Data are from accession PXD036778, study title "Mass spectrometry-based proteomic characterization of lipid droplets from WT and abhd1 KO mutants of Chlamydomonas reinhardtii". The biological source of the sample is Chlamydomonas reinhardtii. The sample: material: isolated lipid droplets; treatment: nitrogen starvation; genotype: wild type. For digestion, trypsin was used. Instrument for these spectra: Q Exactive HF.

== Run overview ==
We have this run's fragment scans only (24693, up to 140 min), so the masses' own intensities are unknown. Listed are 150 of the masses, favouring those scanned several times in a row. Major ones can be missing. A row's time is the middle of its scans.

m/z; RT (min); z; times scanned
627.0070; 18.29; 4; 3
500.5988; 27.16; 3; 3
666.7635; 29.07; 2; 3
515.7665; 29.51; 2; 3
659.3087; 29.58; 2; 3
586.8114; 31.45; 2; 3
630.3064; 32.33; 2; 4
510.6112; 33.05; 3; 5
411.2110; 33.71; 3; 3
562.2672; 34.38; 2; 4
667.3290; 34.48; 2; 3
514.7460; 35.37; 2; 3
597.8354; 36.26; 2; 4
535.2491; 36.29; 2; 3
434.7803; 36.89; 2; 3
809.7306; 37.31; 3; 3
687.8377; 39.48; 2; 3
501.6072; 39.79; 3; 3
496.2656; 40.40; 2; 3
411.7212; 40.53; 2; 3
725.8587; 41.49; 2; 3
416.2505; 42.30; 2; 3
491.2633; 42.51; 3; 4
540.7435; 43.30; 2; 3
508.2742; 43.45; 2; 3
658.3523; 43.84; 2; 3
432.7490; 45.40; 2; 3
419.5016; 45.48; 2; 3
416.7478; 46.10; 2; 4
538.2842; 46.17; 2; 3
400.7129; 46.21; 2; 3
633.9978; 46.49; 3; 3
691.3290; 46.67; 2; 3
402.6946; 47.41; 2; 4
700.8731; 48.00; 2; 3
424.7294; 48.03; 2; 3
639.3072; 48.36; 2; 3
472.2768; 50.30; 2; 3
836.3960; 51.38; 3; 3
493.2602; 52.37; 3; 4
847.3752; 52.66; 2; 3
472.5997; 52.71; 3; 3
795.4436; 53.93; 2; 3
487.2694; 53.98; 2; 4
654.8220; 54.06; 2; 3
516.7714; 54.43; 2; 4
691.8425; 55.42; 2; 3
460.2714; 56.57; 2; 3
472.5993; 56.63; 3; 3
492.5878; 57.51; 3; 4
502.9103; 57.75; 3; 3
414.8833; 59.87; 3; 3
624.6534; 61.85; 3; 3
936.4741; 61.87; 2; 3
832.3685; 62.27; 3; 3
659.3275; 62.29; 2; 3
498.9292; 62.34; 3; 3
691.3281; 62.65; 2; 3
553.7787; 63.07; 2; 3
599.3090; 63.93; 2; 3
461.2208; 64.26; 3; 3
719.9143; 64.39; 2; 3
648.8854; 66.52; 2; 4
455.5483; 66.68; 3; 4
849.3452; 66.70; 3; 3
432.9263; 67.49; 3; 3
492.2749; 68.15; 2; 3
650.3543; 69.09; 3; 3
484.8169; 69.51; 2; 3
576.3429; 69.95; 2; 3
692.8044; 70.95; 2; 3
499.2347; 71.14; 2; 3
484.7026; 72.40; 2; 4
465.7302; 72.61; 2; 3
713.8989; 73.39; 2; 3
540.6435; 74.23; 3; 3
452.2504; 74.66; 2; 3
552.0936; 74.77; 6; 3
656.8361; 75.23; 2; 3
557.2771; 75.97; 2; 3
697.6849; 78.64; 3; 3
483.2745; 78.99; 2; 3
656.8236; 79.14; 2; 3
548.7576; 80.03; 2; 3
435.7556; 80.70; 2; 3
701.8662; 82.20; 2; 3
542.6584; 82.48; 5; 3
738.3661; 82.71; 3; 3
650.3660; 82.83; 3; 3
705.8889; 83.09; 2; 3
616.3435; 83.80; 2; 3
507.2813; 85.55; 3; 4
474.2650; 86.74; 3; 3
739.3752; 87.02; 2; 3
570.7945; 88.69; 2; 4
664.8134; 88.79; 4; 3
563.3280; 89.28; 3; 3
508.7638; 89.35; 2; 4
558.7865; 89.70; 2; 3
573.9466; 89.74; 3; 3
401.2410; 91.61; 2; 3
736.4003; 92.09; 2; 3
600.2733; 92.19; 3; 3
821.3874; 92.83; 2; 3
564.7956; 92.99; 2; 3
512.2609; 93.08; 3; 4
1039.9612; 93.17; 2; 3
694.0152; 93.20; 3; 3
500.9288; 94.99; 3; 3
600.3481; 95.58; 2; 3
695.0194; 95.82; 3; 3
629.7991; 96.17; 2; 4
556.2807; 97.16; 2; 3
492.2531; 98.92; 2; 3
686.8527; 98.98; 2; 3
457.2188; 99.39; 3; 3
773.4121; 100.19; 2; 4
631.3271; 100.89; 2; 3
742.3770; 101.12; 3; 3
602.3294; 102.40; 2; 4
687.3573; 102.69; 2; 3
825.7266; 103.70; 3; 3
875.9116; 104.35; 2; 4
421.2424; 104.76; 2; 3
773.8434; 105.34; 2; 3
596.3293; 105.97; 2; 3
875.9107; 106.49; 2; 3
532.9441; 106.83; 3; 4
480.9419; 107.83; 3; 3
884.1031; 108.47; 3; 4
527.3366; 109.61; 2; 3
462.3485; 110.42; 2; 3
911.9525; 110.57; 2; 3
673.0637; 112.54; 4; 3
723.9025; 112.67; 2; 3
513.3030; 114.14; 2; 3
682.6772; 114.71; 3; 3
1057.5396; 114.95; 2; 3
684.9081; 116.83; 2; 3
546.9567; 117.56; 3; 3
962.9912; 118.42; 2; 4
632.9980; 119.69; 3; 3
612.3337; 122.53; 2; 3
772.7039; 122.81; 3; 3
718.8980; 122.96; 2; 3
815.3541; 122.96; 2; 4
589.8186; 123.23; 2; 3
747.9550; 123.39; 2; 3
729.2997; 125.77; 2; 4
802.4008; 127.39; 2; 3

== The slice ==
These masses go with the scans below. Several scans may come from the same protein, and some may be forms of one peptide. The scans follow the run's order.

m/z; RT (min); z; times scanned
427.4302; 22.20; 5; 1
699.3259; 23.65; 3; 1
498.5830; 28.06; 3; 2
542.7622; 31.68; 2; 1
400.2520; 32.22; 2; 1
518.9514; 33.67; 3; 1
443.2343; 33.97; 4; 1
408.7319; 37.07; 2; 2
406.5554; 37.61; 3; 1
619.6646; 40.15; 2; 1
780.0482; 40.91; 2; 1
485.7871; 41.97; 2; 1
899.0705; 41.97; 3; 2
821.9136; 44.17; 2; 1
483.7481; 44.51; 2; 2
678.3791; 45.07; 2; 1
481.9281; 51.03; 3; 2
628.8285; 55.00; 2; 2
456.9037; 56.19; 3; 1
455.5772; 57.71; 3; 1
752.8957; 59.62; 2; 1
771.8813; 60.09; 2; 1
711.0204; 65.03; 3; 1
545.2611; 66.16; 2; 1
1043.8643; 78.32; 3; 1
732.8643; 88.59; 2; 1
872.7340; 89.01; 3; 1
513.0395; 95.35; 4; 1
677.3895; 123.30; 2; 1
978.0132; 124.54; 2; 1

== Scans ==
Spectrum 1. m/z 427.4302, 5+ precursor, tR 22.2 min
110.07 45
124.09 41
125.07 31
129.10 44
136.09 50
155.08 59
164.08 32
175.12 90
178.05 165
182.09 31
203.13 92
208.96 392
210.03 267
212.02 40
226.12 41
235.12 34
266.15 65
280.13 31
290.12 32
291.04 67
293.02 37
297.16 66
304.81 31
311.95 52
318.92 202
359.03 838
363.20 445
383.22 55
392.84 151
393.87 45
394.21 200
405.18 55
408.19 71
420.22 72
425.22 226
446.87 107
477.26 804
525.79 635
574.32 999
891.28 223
Suggested sequence: QAPPPAPQGAAPPPHHGPPRR
Probability: 0.90
Fragment assignments: 110.07 (immonium H), 155.08 (internal-GP), 175.12 (y1+), 182.09 (b2-H2O+), 226.12 (internal-PQ), 235.12 (internal-PH), 266.15 (internal-APP), 280.13 (b3-NH3+), 297.16 (b3+), 363.20 (internal-APPP), 383.22 (y10+++), 394.21 (b4+), 420.22 (y7-NH3++), 425.22 (internal-PQGAA), 477.26 (y8++), 525.79 (y9++), 574.32 (y10++)

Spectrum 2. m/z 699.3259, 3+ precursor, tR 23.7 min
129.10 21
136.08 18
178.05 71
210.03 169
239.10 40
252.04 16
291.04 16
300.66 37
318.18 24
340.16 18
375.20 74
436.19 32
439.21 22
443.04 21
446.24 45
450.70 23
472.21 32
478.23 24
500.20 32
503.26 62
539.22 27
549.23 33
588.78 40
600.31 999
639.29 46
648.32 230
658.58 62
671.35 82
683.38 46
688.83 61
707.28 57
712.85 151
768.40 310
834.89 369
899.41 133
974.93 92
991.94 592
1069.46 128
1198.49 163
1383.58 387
Suggested sequence: IGQEDEEGGREGAPAPGAGGGGK
Probability: 0.99
Fragment assignments: 129.10 (y1-H2O+), 300.66 (y8++), 318.18 (y4+), 340.16 (internal-PGAGG), 375.20 (y5+), 446.24 (y6+), 503.26 (y7+), 600.31 (y8+), 648.32 (y16++), 671.35 (y9+), 712.85 (y17++), 768.40 (y10+), 834.89 (y19++), 899.41 (y20++), 991.94 (y22++)

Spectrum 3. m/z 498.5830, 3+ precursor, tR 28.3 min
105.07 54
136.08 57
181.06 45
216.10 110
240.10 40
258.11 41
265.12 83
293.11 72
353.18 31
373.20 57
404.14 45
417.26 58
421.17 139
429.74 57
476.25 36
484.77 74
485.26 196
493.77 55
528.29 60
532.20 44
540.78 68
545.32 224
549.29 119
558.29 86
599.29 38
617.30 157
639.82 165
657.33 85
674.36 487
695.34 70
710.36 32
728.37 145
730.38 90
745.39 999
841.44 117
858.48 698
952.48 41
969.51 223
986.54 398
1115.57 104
Suggested sequence: SQYEQLAEQNRK
Probability: 0.99
Fragment assignments: 136.08 (immonium Y), 216.10 (b2+), 240.10 (internal-EQ-H2O), 258.11 (internal-EQ), 265.12 (internal-YE-CO), 293.11 (internal-YE), 373.20 (y6++), 421.17 (internal-QYE), 429.74 (y7++), 484.77 (y8-H2O++), 485.26 (y8-NH3++), 493.77 (y8++), 528.29 (y4-NH3+), 545.32 (y4+), 549.29 (y9-H2O++), 558.29 (y9++), 639.82 (y10++), 657.33 (y5-NH3+), 674.36 (y5+), 695.34 (y11-NH3++), 728.37 (y6-NH3+), 745.39 (y6+), 858.48 (y7+), 969.51 (y8-NH3+), 986.54 (y8+), 1115.57 (y9+)

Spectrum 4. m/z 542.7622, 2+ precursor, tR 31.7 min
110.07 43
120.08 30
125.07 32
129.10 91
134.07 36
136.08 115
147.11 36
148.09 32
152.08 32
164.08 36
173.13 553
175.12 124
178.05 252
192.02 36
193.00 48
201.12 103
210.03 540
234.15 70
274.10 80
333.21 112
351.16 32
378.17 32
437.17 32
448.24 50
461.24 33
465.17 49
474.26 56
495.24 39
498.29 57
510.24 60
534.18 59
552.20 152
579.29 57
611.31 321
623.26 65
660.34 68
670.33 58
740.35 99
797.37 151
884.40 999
Suggested sequence: SISGEYDVSK
Probability: 0.99
Fragment assignments: 129.10 (y1-H2O+), 147.11 (y1+), 173.13 (a2+), 201.12 (b2+), 234.15 (y2+), 274.10 (internal-SGE), 333.21 (y3+), 448.24 (y4+), 465.17 (internal-GEYD), 611.31 (y5+), 740.35 (y6+), 797.37 (y7+), 884.40 (y8+)

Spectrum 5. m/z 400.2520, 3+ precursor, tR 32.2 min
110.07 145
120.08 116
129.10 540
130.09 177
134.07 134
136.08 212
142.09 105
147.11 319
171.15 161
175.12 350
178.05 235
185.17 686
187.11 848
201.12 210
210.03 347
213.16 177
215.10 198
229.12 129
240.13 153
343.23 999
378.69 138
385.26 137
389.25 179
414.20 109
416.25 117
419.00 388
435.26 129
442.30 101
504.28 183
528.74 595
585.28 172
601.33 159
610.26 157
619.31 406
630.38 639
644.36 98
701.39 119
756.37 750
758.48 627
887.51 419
Suggested sequence: IVVEKSTVPVK
Probability: 0.99
Fragment assignments: 129.10 (y1-H2O+), 130.09 (y1-NH3+), 147.11 (y1+), 185.17 (a2+), 213.16 (b2+), 343.23 (y3+), 416.25 (internal-KSTV), 435.26 (y8-H2O++), 630.38 (y6+), 758.48 (y7+)

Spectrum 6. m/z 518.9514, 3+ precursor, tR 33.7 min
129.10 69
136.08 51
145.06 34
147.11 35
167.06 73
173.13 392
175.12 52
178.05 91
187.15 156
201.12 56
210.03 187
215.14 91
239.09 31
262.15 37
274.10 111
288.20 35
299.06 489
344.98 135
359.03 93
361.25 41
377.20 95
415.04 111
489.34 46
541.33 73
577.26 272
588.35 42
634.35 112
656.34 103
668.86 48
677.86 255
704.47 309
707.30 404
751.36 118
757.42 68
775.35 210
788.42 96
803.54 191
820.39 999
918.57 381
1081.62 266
Compared with scan 4, this peptide measures about 470.32 Da heavier. Recurring here: that scan's b2+ and y1+. Shifted by that mass: scan 4's y2+ to 704.47 (y6+ here), y3+ to 803.54 (y7+ here), y4+ to 918.57 (y8+ here), y5+ to 1081.62 (y9+ here).
Suggested sequence: SISGEYDVSKKTLK
Probability: 0.99
Fragment assignments: 129.10 (y1-H2O+), 136.08 (immonium Y), 147.11 (y1+), 173.13 (a2+), 201.12 (b2+), 274.10 (internal-SGE), 361.25 (y3+), 489.34 (y4+), 541.33 (y9++), 634.35 (y11++), 668.86 (y12-H2O++), 677.86 (y12++), 704.47 (y6+), 803.54 (y7+), 918.57 (y8+), 1081.62 (y9+)

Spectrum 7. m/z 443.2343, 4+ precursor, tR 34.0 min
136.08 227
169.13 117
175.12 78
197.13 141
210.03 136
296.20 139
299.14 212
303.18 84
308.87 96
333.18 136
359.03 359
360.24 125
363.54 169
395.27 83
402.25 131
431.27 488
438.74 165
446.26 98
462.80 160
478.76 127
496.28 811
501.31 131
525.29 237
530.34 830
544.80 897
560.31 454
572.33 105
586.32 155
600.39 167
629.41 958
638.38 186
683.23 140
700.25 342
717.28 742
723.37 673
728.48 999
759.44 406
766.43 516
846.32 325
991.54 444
Suggested sequence: NDRDTDEPVVVVAGRK
Probability: 0.90
Fragment assignments: 296.20 (internal-PVV), 308.87 (y9+++), 360.24 (y3+), 395.27 (internal-PVVV), 431.27 (y4+), 462.80 (y9++), 530.34 (y5+), 629.41 (y6+), 700.25 (b6-NH3+), 717.28 (b6+), 728.48 (y7+), 846.32 (b7+)

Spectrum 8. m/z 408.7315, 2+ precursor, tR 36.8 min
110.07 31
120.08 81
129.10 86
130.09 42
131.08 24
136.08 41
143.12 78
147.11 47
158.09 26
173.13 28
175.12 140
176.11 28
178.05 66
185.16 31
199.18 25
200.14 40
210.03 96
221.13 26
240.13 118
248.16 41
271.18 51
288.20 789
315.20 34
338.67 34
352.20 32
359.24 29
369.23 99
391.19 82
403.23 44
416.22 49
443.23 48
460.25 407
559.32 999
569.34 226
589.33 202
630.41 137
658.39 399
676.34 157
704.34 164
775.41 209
Suggested sequence: KAVDDLR
Probability: 0.40
Other candidates: NITEALR (confidence 0.15)
The evidence is split between these peptides.
Fragment assignments (first sequence): 158.09 (y1-NH3+), 175.12 (y1+), 200.14 (b2+), 271.18 (y2-NH3+), 288.20 (y2+), 403.23 (y3+)

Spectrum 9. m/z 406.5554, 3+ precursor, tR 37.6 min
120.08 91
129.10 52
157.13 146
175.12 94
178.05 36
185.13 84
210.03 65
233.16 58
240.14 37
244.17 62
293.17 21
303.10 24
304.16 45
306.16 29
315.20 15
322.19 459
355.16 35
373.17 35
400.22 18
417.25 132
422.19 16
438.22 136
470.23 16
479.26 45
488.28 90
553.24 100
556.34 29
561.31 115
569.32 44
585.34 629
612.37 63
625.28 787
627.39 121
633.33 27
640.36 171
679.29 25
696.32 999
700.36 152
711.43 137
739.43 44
Suggested sequence: FIEKDPALER
Probability: 0.99
Fragment assignments: 120.08 (immonium F), 175.12 (y1+), 233.16 (a2+), 293.17 (y5++), 304.16 (y2+), 373.17 (internal-EKD), 400.22 (y3-NH3+), 417.25 (y3+), 479.26 (y8++), 488.28 (y4+), 585.34 (y5+), 633.33 (b5+), 700.36 (y6+)

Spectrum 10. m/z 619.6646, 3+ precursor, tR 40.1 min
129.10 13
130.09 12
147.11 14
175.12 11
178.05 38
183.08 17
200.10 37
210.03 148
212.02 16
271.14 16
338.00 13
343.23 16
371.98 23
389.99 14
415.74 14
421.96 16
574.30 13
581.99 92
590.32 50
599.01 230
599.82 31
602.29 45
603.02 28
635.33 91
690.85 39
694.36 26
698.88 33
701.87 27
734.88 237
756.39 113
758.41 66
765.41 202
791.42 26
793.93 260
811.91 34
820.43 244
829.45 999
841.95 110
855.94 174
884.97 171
Suggested sequence: AQAALGRTEEARVDLEK
Probability: 0.99
Fragment assignments: 129.10 (y1-H2O+), 130.09 (y1-NH3+), 147.11 (y1+), 183.08 (b2-NH3+), 200.10 (b2+), 271.14 (b3+), 415.74 (y7++), 701.87 (y12++), 734.88 (b14++), 758.41 (y13++), 791.42 (b15++), 793.93 (y14++), 820.43 (y15-H2O++), 829.45 (y15++), 855.94 (b16++), 884.97 (y16-NH3++)

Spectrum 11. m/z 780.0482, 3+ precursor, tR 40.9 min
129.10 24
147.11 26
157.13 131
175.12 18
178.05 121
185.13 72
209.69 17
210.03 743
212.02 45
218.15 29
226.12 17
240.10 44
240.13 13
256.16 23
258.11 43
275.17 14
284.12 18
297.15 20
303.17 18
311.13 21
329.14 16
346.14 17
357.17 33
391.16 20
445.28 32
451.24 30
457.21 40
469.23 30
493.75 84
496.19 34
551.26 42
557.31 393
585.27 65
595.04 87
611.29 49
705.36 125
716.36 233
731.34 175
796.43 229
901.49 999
Suggested sequence: AIATEEHDNKQAEPVMEQVAK
Probability: 0.90
Fragment assignments: 129.10 (y1-H2O+), 147.11 (y1+), 157.13 (a2+), 185.13 (b2+), 218.15 (y2+), 256.16 (b3+), 357.17 (internal-EQV), 445.28 (y4+), 451.24 (y8++), 457.21 (internal-EPVM), 585.27 (internal-PVMEQ), 705.36 (y6+), 901.49 (y8+)

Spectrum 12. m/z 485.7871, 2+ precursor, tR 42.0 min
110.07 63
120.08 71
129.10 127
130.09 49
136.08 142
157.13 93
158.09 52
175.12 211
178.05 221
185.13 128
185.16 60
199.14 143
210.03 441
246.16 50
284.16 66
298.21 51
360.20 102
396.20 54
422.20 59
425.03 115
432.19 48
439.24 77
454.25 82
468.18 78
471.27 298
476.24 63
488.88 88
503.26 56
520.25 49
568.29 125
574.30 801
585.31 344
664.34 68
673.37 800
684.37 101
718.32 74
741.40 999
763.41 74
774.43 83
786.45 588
Suggested sequence: ALLVAQEAR
Probability: 0.99
Fragment assignments: 157.13 (a2+), 158.09 (y1-NH3+), 175.12 (y1+), 185.13 (b2+), 246.16 (y2+), 298.21 (b3+), 503.26 (y4+), 574.30 (y5+), 673.37 (y6+), 786.45 (y7+)

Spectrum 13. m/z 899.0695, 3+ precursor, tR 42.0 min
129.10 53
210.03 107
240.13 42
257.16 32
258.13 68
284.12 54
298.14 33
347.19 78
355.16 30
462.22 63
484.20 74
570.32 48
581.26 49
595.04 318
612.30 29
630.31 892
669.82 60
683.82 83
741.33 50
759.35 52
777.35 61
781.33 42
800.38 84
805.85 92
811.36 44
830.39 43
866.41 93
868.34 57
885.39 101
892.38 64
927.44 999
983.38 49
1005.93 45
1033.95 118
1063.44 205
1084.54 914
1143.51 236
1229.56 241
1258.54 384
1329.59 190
Suggested sequence: KQEAIDDLGDSGHADSEPAEPADAEK
Probability: 0.99
Fragment assignments: 129.10 (y1-H2O+), 240.13 (b2-NH3+), 257.16 (b2+), 258.13 (y5-H2O++), 284.12 (internal-PAD), 298.14 (internal-EPA), 347.19 (y3+), 355.16 (internal-PADA), 462.22 (y4+), 484.20 (internal-PADAE), 570.32 (b5+), 581.26 (internal-PAEPAD), 612.30 (y6-H2O+), 630.31 (y6+), 683.82 (b13++), 759.35 (y7+), 800.38 (b7+), 805.85 (y16++), 811.36 (b16-H2O++), 830.39 (y8+), 927.44 (y9+), 1005.93 (y20++), 1063.44 (y21++), 1143.51 (y11+), 1229.56 (b12+), 1258.54 (y12+), 1329.59 (y13+)

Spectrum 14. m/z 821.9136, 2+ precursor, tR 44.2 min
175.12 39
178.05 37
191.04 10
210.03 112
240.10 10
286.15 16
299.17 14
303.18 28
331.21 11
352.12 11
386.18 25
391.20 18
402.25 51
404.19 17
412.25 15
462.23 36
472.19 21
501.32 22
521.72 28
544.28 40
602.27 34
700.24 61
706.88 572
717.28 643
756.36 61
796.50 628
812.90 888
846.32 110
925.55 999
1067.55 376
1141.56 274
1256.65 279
Suggested sequence: NDRDTDEPVVVVAGR at M+1
Probability: 0.99
Fragment assignments: 175.12 (y1+), 286.15 (y3-NH3+), 303.18 (y3+), 386.18 (b3+), 402.25 (y4+), 472.19 (b8++), 501.32 (y5+), 521.72 (b9++), 706.88 (y13++), 717.28 (b6+), 796.50 (y8+), 812.90 (prec-NH3++), 846.32 (b7+), 925.55 (y9+), 1256.65 (y12+)

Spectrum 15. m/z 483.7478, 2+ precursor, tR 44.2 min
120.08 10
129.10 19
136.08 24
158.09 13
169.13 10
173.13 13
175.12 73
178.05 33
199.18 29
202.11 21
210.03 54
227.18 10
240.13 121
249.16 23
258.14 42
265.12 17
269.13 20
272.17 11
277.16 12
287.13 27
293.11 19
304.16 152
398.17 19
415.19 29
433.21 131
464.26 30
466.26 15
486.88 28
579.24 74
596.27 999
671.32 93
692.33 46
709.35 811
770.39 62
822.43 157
Suggested sequence: GSLLYEER
Probability: 0.99
Fragment assignments: 136.08 (immonium Y), 158.09 (y1-NH3+), 175.12 (y1+), 199.18 (internal-LL-CO), 227.18 (internal-LL), 240.13 (b3-H2O+), 249.16 (internal-LY-CO), 258.14 (b3+), 265.12 (internal-YE-CO), 277.16 (internal-LY), 287.13 (y2-NH3+), 293.11 (internal-YE), 304.16 (y2+), 415.19 (y3-H2O+), 433.21 (y3+), 579.24 (y4-NH3+), 596.27 (y4+), 709.35 (y5+), 822.43 (y6+)

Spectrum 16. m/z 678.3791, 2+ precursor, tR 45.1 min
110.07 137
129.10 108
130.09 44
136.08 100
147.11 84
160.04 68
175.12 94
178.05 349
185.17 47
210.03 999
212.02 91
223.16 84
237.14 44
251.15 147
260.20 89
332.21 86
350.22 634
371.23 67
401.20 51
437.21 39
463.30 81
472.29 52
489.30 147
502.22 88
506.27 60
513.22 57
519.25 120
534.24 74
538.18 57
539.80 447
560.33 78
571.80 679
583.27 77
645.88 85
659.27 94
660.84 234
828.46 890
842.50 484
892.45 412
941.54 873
Suggested sequence: LVHLNM(+15.99)AATQLK at M+1
Probability: 0.99
Fragment assignments: 110.07 (immonium H), 129.10 (y1-H2O+), 130.09 (y1-NH3+), 147.11 (y1+), 185.17 (a2+), 260.20 (y2+), 332.21 (b3-H2O+), 350.22 (b3+), 371.23 (y3-NH3+), 463.30 (b4+), 489.30 (y4+), 539.80 (y10-CH4SO++), 560.33 (y5+), 571.80 (y10++), 645.88 (prec-CH4SO++), 828.46 (y8-CH4SO+), 892.45 (y8+), 941.54 (y9-CH4SO+)

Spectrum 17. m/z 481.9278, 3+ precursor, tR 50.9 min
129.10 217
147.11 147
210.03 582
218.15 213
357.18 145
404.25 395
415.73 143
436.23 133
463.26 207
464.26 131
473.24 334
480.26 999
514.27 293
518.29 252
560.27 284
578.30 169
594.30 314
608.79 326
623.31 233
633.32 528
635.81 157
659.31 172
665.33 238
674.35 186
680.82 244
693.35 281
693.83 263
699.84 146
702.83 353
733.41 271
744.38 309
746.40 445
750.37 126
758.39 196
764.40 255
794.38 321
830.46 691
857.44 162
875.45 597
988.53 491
Suggested sequence: LDQVIELN(+0.98)GGKEK
Probability: 0.99
Fragment assignments: 129.10 (y1-H2O+), 147.11 (y1+), 357.18 (b3+), 404.25 (y3+), 518.29 (y5+), 633.32 (y6+), 746.40 (y7+), 857.44 (y8-H2O+), 875.45 (y8+), 988.53 (y9+)

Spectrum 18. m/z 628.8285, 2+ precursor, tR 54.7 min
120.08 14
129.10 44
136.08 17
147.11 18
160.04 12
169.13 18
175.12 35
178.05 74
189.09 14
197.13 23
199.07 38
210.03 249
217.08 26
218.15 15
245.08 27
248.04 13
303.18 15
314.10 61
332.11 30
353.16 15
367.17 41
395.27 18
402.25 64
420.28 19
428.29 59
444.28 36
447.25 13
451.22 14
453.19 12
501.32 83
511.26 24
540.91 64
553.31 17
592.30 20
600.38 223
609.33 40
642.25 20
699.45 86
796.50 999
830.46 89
Suggested sequence: DTDEPVVVVAGR
Probability: 0.99
Fragment assignments: 169.13 (internal-PV-CO), 175.12 (y1+), 189.09 (a2+), 197.13 (internal-PV), 199.07 (b2-H2O+), 217.08 (b2+), 245.08 (internal-DE), 303.18 (y3+), 314.10 (b3-H2O+), 332.11 (b3+), 395.27 (internal-PVVV), 402.25 (y4+), 501.32 (y5+), 600.38 (y6+), 699.45 (y7+), 796.50 (y8+)

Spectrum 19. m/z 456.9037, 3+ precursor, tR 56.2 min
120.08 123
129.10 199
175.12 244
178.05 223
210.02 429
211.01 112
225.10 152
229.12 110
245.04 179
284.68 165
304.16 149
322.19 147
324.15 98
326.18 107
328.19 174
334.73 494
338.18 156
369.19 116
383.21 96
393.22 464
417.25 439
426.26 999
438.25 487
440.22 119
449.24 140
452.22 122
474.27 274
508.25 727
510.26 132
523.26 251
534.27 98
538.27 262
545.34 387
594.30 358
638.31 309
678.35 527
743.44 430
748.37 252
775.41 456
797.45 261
Suggested sequence: VNTHAAPGLDAFR
Probability: 0.99
Fragment assignments: 120.08 (immonium F), 175.12 (y1+), 322.19 (y2+), 393.22 (y3+), 452.22 (b4+), 508.25 (y4+), 523.26 (b5+), 594.30 (b6+), 678.35 (y6+), 748.37 (b8+), 775.41 (y7+)

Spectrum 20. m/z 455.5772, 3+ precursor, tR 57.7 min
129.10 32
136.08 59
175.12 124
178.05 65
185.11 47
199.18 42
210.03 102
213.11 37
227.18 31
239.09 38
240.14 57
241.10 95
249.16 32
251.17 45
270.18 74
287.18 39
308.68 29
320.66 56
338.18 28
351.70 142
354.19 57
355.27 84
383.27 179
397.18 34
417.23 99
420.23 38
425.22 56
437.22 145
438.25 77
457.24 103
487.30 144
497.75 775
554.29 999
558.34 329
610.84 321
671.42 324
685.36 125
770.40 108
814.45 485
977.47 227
Suggested sequence: GSLLYEERLER
Probability: 0.99
Fragment assignments: 136.08 (immonium Y), 175.12 (y1+), 199.18 (internal-LL-CO), 227.18 (internal-LL), 240.14 (b3-H2O+), 287.18 (y4++), 351.70 (y5++), 497.75 (y7++), 554.29 (y8++), 610.84 (y9++), 685.36 (y5-NH3+), 977.47 (y7-NH3+)

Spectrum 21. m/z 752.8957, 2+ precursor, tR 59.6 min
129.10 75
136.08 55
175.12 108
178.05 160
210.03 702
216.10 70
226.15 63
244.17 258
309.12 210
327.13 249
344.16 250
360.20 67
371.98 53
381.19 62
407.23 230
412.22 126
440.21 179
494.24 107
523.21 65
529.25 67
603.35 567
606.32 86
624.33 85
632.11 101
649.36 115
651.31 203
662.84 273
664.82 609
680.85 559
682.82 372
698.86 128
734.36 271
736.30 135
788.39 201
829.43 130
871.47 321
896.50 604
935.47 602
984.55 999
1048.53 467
Suggested sequence: QSQILANM(+15.99)PVYPK
Probability: 0.99
Fragment assignments: 129.10 (y1-H2O+), 136.08 (immonium Y), 216.10 (b2+), 226.15 (y2-H2O+), 244.17 (y2+), 327.13 (b3-NH3+), 344.16 (b3+), 407.23 (y3+), 440.21 (b4-NH3+), 603.35 (y5+), 624.33 (b6-NH3+), 871.47 (y8-CH4SO+), 935.47 (y8+), 984.55 (y9-CH4SO+)

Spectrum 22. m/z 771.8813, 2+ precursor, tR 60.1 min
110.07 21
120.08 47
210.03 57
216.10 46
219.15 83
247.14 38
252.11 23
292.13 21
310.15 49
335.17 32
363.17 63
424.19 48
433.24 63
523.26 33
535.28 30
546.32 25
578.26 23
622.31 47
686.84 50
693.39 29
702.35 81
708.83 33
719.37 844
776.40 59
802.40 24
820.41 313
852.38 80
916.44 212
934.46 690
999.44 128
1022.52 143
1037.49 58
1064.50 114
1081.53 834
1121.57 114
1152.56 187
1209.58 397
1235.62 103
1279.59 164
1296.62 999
Suggested sequence: VFSGAFNTPSSTTAR
Probability: 0.99
Fragment assignments: 120.08 (immonium F), 216.10 (internal-NT), 219.15 (a2+), 247.14 (b2+), 363.17 (internal-FNT), 535.28 (y5+), 622.31 (y6+), 702.35 (y7-NH3+), 719.37 (y7+), 802.40 (y8-H2O+), 820.41 (y8+), 916.44 (y9-H2O+), 934.46 (y9+), 1064.50 (y10-NH3+), 1081.53 (y10+), 1152.56 (y11+), 1209.58 (y12+), 1279.59 (b13-H2O+), 1296.62 (y13+)

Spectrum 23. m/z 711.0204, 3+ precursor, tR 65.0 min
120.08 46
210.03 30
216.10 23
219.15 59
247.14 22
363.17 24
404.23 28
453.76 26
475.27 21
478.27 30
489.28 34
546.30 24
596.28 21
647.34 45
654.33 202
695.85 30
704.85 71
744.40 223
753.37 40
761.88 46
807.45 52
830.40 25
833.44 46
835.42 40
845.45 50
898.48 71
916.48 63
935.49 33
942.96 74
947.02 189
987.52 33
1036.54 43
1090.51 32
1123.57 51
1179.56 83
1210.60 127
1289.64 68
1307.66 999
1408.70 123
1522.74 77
Compared with scan 22, the neutral mass is about 588.29 Da heavier. The peaks in common include that scan's b2+. Moved by the same mass: scan 22's y5+ to 1123.57 (y10+ here), y6+ to 1210.60 (y11+ here), y7+ to 1307.66 (y12+ here), y8+ to 1408.70 (y13+ here), y9+ to 1522.74 (y14+ here).
Suggested sequence: VFSGAFNTPSSTTAREPYAK
Probability: 0.99
Fragment assignments: 120.08 (immonium F), 216.10 (internal-NT), 219.15 (a2+), 247.14 (b2+), 363.17 (internal-FNT), 478.27 (y4+), 654.33 (y12++), 695.85 (y13-H2O++), 704.85 (y13++), 753.37 (y14-NH3++), 761.88 (y14++), 835.42 (y15++), 935.49 (y8+), 942.96 (y18++), 1036.54 (y9+), 1123.57 (y10+), 1210.60 (y11+), 1289.64 (y12-H2O+), 1307.66 (y12+), 1408.70 (y13+), 1522.74 (y14+)
Likely co-fragmented peptide: FSPASGRPGLAVAATPTAAAASR (3+, m/z 709.71): 404.23 (y4+), 475.27 (y5+), 546.30 (y6+), 647.34 (y7+), 744.40 (y8+), 845.45 (y9+), 916.48 (y10+), 987.52 (y11+)

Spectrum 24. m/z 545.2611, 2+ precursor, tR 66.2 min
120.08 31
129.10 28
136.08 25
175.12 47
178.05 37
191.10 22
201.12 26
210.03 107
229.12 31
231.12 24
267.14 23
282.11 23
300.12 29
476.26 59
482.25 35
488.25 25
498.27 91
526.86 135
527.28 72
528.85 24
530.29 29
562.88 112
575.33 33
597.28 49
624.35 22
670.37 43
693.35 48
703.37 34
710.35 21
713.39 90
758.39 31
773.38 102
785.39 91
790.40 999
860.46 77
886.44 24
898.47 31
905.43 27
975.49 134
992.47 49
Suggested sequence: PSDPGQFWR
Probability: 0.99
Fragment assignments: 120.08 (immonium F), 175.12 (y1+), 282.11 (b3-H2O+), 300.12 (b3+), 693.35 (y5+), 773.38 (y6-NH3+), 790.40 (y6+), 905.43 (y7+), 992.47 (y8+)

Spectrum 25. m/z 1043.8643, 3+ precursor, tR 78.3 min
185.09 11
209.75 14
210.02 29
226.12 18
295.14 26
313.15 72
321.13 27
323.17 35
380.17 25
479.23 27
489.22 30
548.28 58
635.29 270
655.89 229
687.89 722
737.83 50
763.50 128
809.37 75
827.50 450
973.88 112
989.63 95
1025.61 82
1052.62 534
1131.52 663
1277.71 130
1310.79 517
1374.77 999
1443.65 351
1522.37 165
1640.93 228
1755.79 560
Suggested sequence: SPAGGHQPPSSQPSQPSQPPQPQPPM(+15.99)LLIK
Probability: 0.90
Fragment assignments: 185.09 (b2+), 226.12 (internal-QP), 295.14 (b4-H2O+), 313.15 (b4+), 323.17 (internal-QPP), 489.22 (b6-H2O+), 548.28 (internal-PPQPQ), 635.29 (b7+), 655.89 (y12-CH4SO++), 687.89 (y12++), 763.50 (y7-CH4SO+), 827.50 (y7+), 1052.62 (y9+), 1131.52 (b12+), 1277.71 (y11+), 1374.77 (y12+), 1443.65 (b15+), 1755.79 (b18+)

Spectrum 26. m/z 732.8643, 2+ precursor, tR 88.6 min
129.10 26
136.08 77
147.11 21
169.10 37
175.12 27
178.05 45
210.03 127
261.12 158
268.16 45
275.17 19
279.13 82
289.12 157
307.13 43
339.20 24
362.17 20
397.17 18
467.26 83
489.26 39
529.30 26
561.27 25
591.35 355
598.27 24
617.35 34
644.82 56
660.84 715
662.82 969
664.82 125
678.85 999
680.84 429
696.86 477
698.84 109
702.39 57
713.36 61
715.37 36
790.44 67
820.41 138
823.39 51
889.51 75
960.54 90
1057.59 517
Suggested sequence: unassigned

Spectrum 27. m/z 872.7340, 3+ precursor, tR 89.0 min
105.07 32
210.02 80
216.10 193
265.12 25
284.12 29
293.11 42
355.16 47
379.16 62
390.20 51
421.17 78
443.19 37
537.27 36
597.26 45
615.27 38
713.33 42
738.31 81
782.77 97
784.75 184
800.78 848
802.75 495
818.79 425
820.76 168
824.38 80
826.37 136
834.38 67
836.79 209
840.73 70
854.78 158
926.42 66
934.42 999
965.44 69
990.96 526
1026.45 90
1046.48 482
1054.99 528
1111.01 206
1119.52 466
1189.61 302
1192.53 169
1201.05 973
Relative to scan 3, this peptide measures about 1122.45 Da heavier. Recurring here: that scan's b2+. Moved by the same mass, divided by the ion's charge: that scan's y6++ to 934.42 (y15++ here), y7++ to 990.96 (y16++ here), y8++ to 1054.99 (y17++ here), y9++ to 1119.52 (y18++ here), y10++ to 1201.05 (y19++ here).
Suggested sequence: SQYEQLAEQNRKDAEAW(+31.99)FNEK
Probability: 0.90
Fragment assignments: 216.10 (b2+), 265.12 (internal-YE-CO), 293.11 (internal-YE), 379.16 (b3+), 390.20 (y3+), 421.17 (internal-QYE), 443.19 (internal-AEQN), 537.27 (y4+), 738.31 (y5-NH3+), 826.37 (y6+), 834.38 (y13++), 934.42 (y15++), 990.96 (y16++), 1026.45 (y8+), 1046.48 (y17-NH3++), 1054.99 (y17++), 1111.01 (y18-NH3++), 1119.52 (y18++), 1192.53 (y19-NH3++), 1201.05 (y19++)

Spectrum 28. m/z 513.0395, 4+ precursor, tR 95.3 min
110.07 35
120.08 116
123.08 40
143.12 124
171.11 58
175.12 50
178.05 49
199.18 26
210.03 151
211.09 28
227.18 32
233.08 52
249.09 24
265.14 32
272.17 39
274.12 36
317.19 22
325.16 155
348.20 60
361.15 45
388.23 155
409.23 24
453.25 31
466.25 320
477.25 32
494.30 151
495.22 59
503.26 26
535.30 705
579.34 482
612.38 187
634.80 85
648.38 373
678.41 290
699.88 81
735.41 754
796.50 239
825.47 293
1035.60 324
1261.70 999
Suggested sequence: AVAAQPLHPEPLFVLGHPR
Probability: 0.99
Fragment assignments: 110.07 (immonium H), 120.08 (immonium F), 143.12 (a2+), 171.11 (b2+), 175.12 (y1+), 272.17 (y2+), 348.20 (internal-PLH), 409.23 (y3+), 466.25 (y4+), 579.34 (y5+), 678.41 (y6+), 699.88 (y12++), 825.47 (y7+), 1035.60 (y9+), 1261.70 (y11+)

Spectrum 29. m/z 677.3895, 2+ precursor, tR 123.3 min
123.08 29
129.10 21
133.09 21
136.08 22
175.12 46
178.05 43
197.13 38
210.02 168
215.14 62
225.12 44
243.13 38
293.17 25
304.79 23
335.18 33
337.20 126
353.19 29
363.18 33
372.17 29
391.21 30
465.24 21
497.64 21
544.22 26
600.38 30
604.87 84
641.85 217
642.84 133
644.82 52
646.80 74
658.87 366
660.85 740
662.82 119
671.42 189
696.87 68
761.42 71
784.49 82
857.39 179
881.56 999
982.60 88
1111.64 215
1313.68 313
Suggested sequence: ELETPLAQALLR
Probability: 0.99
Fragment assignments: 175.12 (y1+), 215.14 (a2+), 225.12 (b2-H2O+), 243.13 (b2+), 372.17 (b3+), 600.38 (y5+), 671.42 (y6+), 784.49 (y7+), 881.56 (y8+), 982.60 (y9+), 1111.64 (y10+)

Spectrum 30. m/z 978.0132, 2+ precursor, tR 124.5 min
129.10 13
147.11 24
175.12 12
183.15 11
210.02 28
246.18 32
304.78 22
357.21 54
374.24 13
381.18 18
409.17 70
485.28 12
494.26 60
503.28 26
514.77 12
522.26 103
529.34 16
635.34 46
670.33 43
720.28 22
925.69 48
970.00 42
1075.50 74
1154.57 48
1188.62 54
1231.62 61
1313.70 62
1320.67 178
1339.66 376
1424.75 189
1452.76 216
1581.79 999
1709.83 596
Suggested sequence: (-17.03)-QEAPLITDRFNALEQVK
Probability: 0.99
Fragment assignments: 129.10 (y1-H2O+), 147.11 (y1+), 246.18 (y2+), 357.21 (y3-NH3+), 374.24 (y3+), 381.18 (a4+), 409.17 (b4+), 494.26 (a5+), 503.28 (y4+), 522.26 (b5+), 635.34 (b6+), 670.33 (b12++), 1154.57 (b10+), 1320.67 (y11+), 1339.66 (b12+), 1424.75 (a13+), 1452.76 (b13+), 1581.79 (b14+), 1709.83 (b15+)

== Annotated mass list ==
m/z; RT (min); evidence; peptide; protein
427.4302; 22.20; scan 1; QAPPPAPQGAAPPPHHGPPRR; Uncharacterized protein (A0A2K3D9N8)
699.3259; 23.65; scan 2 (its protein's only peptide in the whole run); IGQEDEEGGREGAPAPGAGGGGK; Pre-mRNA-splicing factor 18 (A0A2K3CZE8) (rests on one peptide)
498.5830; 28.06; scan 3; SQYEQLAEQNRK; KRT10 of Homo sapiens (or a close relative), a contaminant
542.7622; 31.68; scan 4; SISGEYDVSK; Uncharacterized protein (A0A2K3E4T1)
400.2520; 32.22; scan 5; IVVEKSTVPVK; UDP-glucose 6-dehydrogenase (A8J914)
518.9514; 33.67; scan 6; SISGEYDVSKKTLK; Uncharacterized protein (A0A2K3E4T1)
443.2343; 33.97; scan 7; NDRDTDEPVVVVAGRK; peptidylprolyl isomerase (A0A2K3E1B6)
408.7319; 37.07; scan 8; KAVDDLR (only a guess); -
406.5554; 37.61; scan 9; FIEKDPALER; Clp R domain-containing protein (A0A2K3D7B7)
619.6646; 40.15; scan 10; AQAALGRTEEARVDLEK; peptidylprolyl isomerase (A0A2K3E1B6)
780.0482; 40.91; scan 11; AIATEEHDNKQAEPVMEQVAK; peptidylprolyl isomerase (A0A2K3E1B6)
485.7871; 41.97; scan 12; ALLVAQEAR; Disease resistance R13L4/SHOC-2-like LRR domain-containing protein (A0A2K3DUZ3)
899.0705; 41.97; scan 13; KQEAIDDLGDSGHADSEPAEPADAEK; peptidylprolyl isomerase (A0A2K3E1B6)
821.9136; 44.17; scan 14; NDRDTDEPVVVVAGR at M+1; peptidylprolyl isomerase (A0A2K3E1B6)
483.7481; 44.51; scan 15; GSLLYEER; peptidylprolyl isomerase (A0A2K3E1B6)
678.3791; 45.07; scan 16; LVHLNM(+15.99)AATQLK at M+1; peptidylprolyl isomerase (A0A2K3E1B6)
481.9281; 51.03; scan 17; LDQVIELN(+0.98)GGKEK; Uncharacterized protein (A0A2K3E4T1)
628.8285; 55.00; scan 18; DTDEPVVVVAGR; peptidylprolyl isomerase (A0A2K3E1B6)
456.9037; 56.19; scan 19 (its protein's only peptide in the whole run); VNTHAAPGLDAFR; Derlin (A8J5Q5) (rests on one peptide)
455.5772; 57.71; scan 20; GSLLYEERLER; peptidylprolyl isomerase (A0A2K3E1B6)
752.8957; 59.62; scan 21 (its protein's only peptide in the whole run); QSQILANM(+15.99)PVYPK; Uncharacterized protein (A0A2K3D4T0) (rests on one peptide)
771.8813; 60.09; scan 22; VFSGAFNTPSSTTAR; Mitochondrial NADH:ubiquinone oxidoreductase 23 kDa subunit (Q6QAY4)
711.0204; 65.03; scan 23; VFSGAFNTPSSTTAREPYAK; Mitochondrial NADH:ubiquinone oxidoreductase 23 kDa subunit (Q6QAY4)
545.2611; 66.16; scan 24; PSDPGQFWR; Mitochondrial NADH:ubiquinone oxidoreductase 23 kDa subunit (Q6QAY4)
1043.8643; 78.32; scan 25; SPAGGHQPPSSQPSQPSQPPQPQPPM(+15.99)LLIK; Uncharacterized protein (A0A2K3CMS5)
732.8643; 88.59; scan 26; unassigned; -
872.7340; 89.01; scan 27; SQYEQLAEQNRKDAEAW(+31.99)FNEK; KRT10 of Homo sapiens (or a close relative), a contaminant
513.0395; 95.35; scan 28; AVAAQPLHPEPLFVLGHPR; Uncharacterized protein (A0A2K3CMS5)
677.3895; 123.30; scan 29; ELETPLAQALLR; Clp R domain-containing protein (A0A2K3D7B7)
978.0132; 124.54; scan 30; (-17.03)-QEAPLITDRFNALEQVK; psbE

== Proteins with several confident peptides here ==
- Scans 3 and 27: 2 peptides of Keratin, type I cytoskeletal 10 (KRT10, P13645, Homo sapiens), a common contaminant. These scans cover residues 323-343 of its 584 residues.
- Scans 4, 6 and 17: 3 peptides of Uncharacterized protein (CHLRE_01g002500v5, A0A2K3E4T1). These scans cover residues 5-18 and 123-135 of its 243 residues.
- Scans 7, 10, 11, 13, 14, 15, 16, 18 and 20: 9 peptides of peptidylprolyl isomerase (CHLRE_02g092250v5, A0A2K3E1B6). These scans cover residues 2-48, 110-125, 196-206, 259-270 and 301-317 of its 499 residues.
- Scans 9 and 29: 2 peptides of Clp R domain-containing protein (CHLRE_11g467575v5, A0A2K3D7B7). These scans cover residues 359-368 and 926-937 of its 1085 residues.
- Scans 22, 23 and 24: 3 peptides of Mitochondrial NADH:ubiquinone oxidoreductase 23 kDa subunit (CHLRE_14g617826v5, Q6QAY4). These scans cover residues 2-21 and 209-217 of its 219 residues.
- Scans 25 and 28: 2 peptides of Uncharacterized protein (CHLRE_46g761047v5, A0A2K3CMS5). These scans cover residues 90-108 and 376-405 of its 470 residues.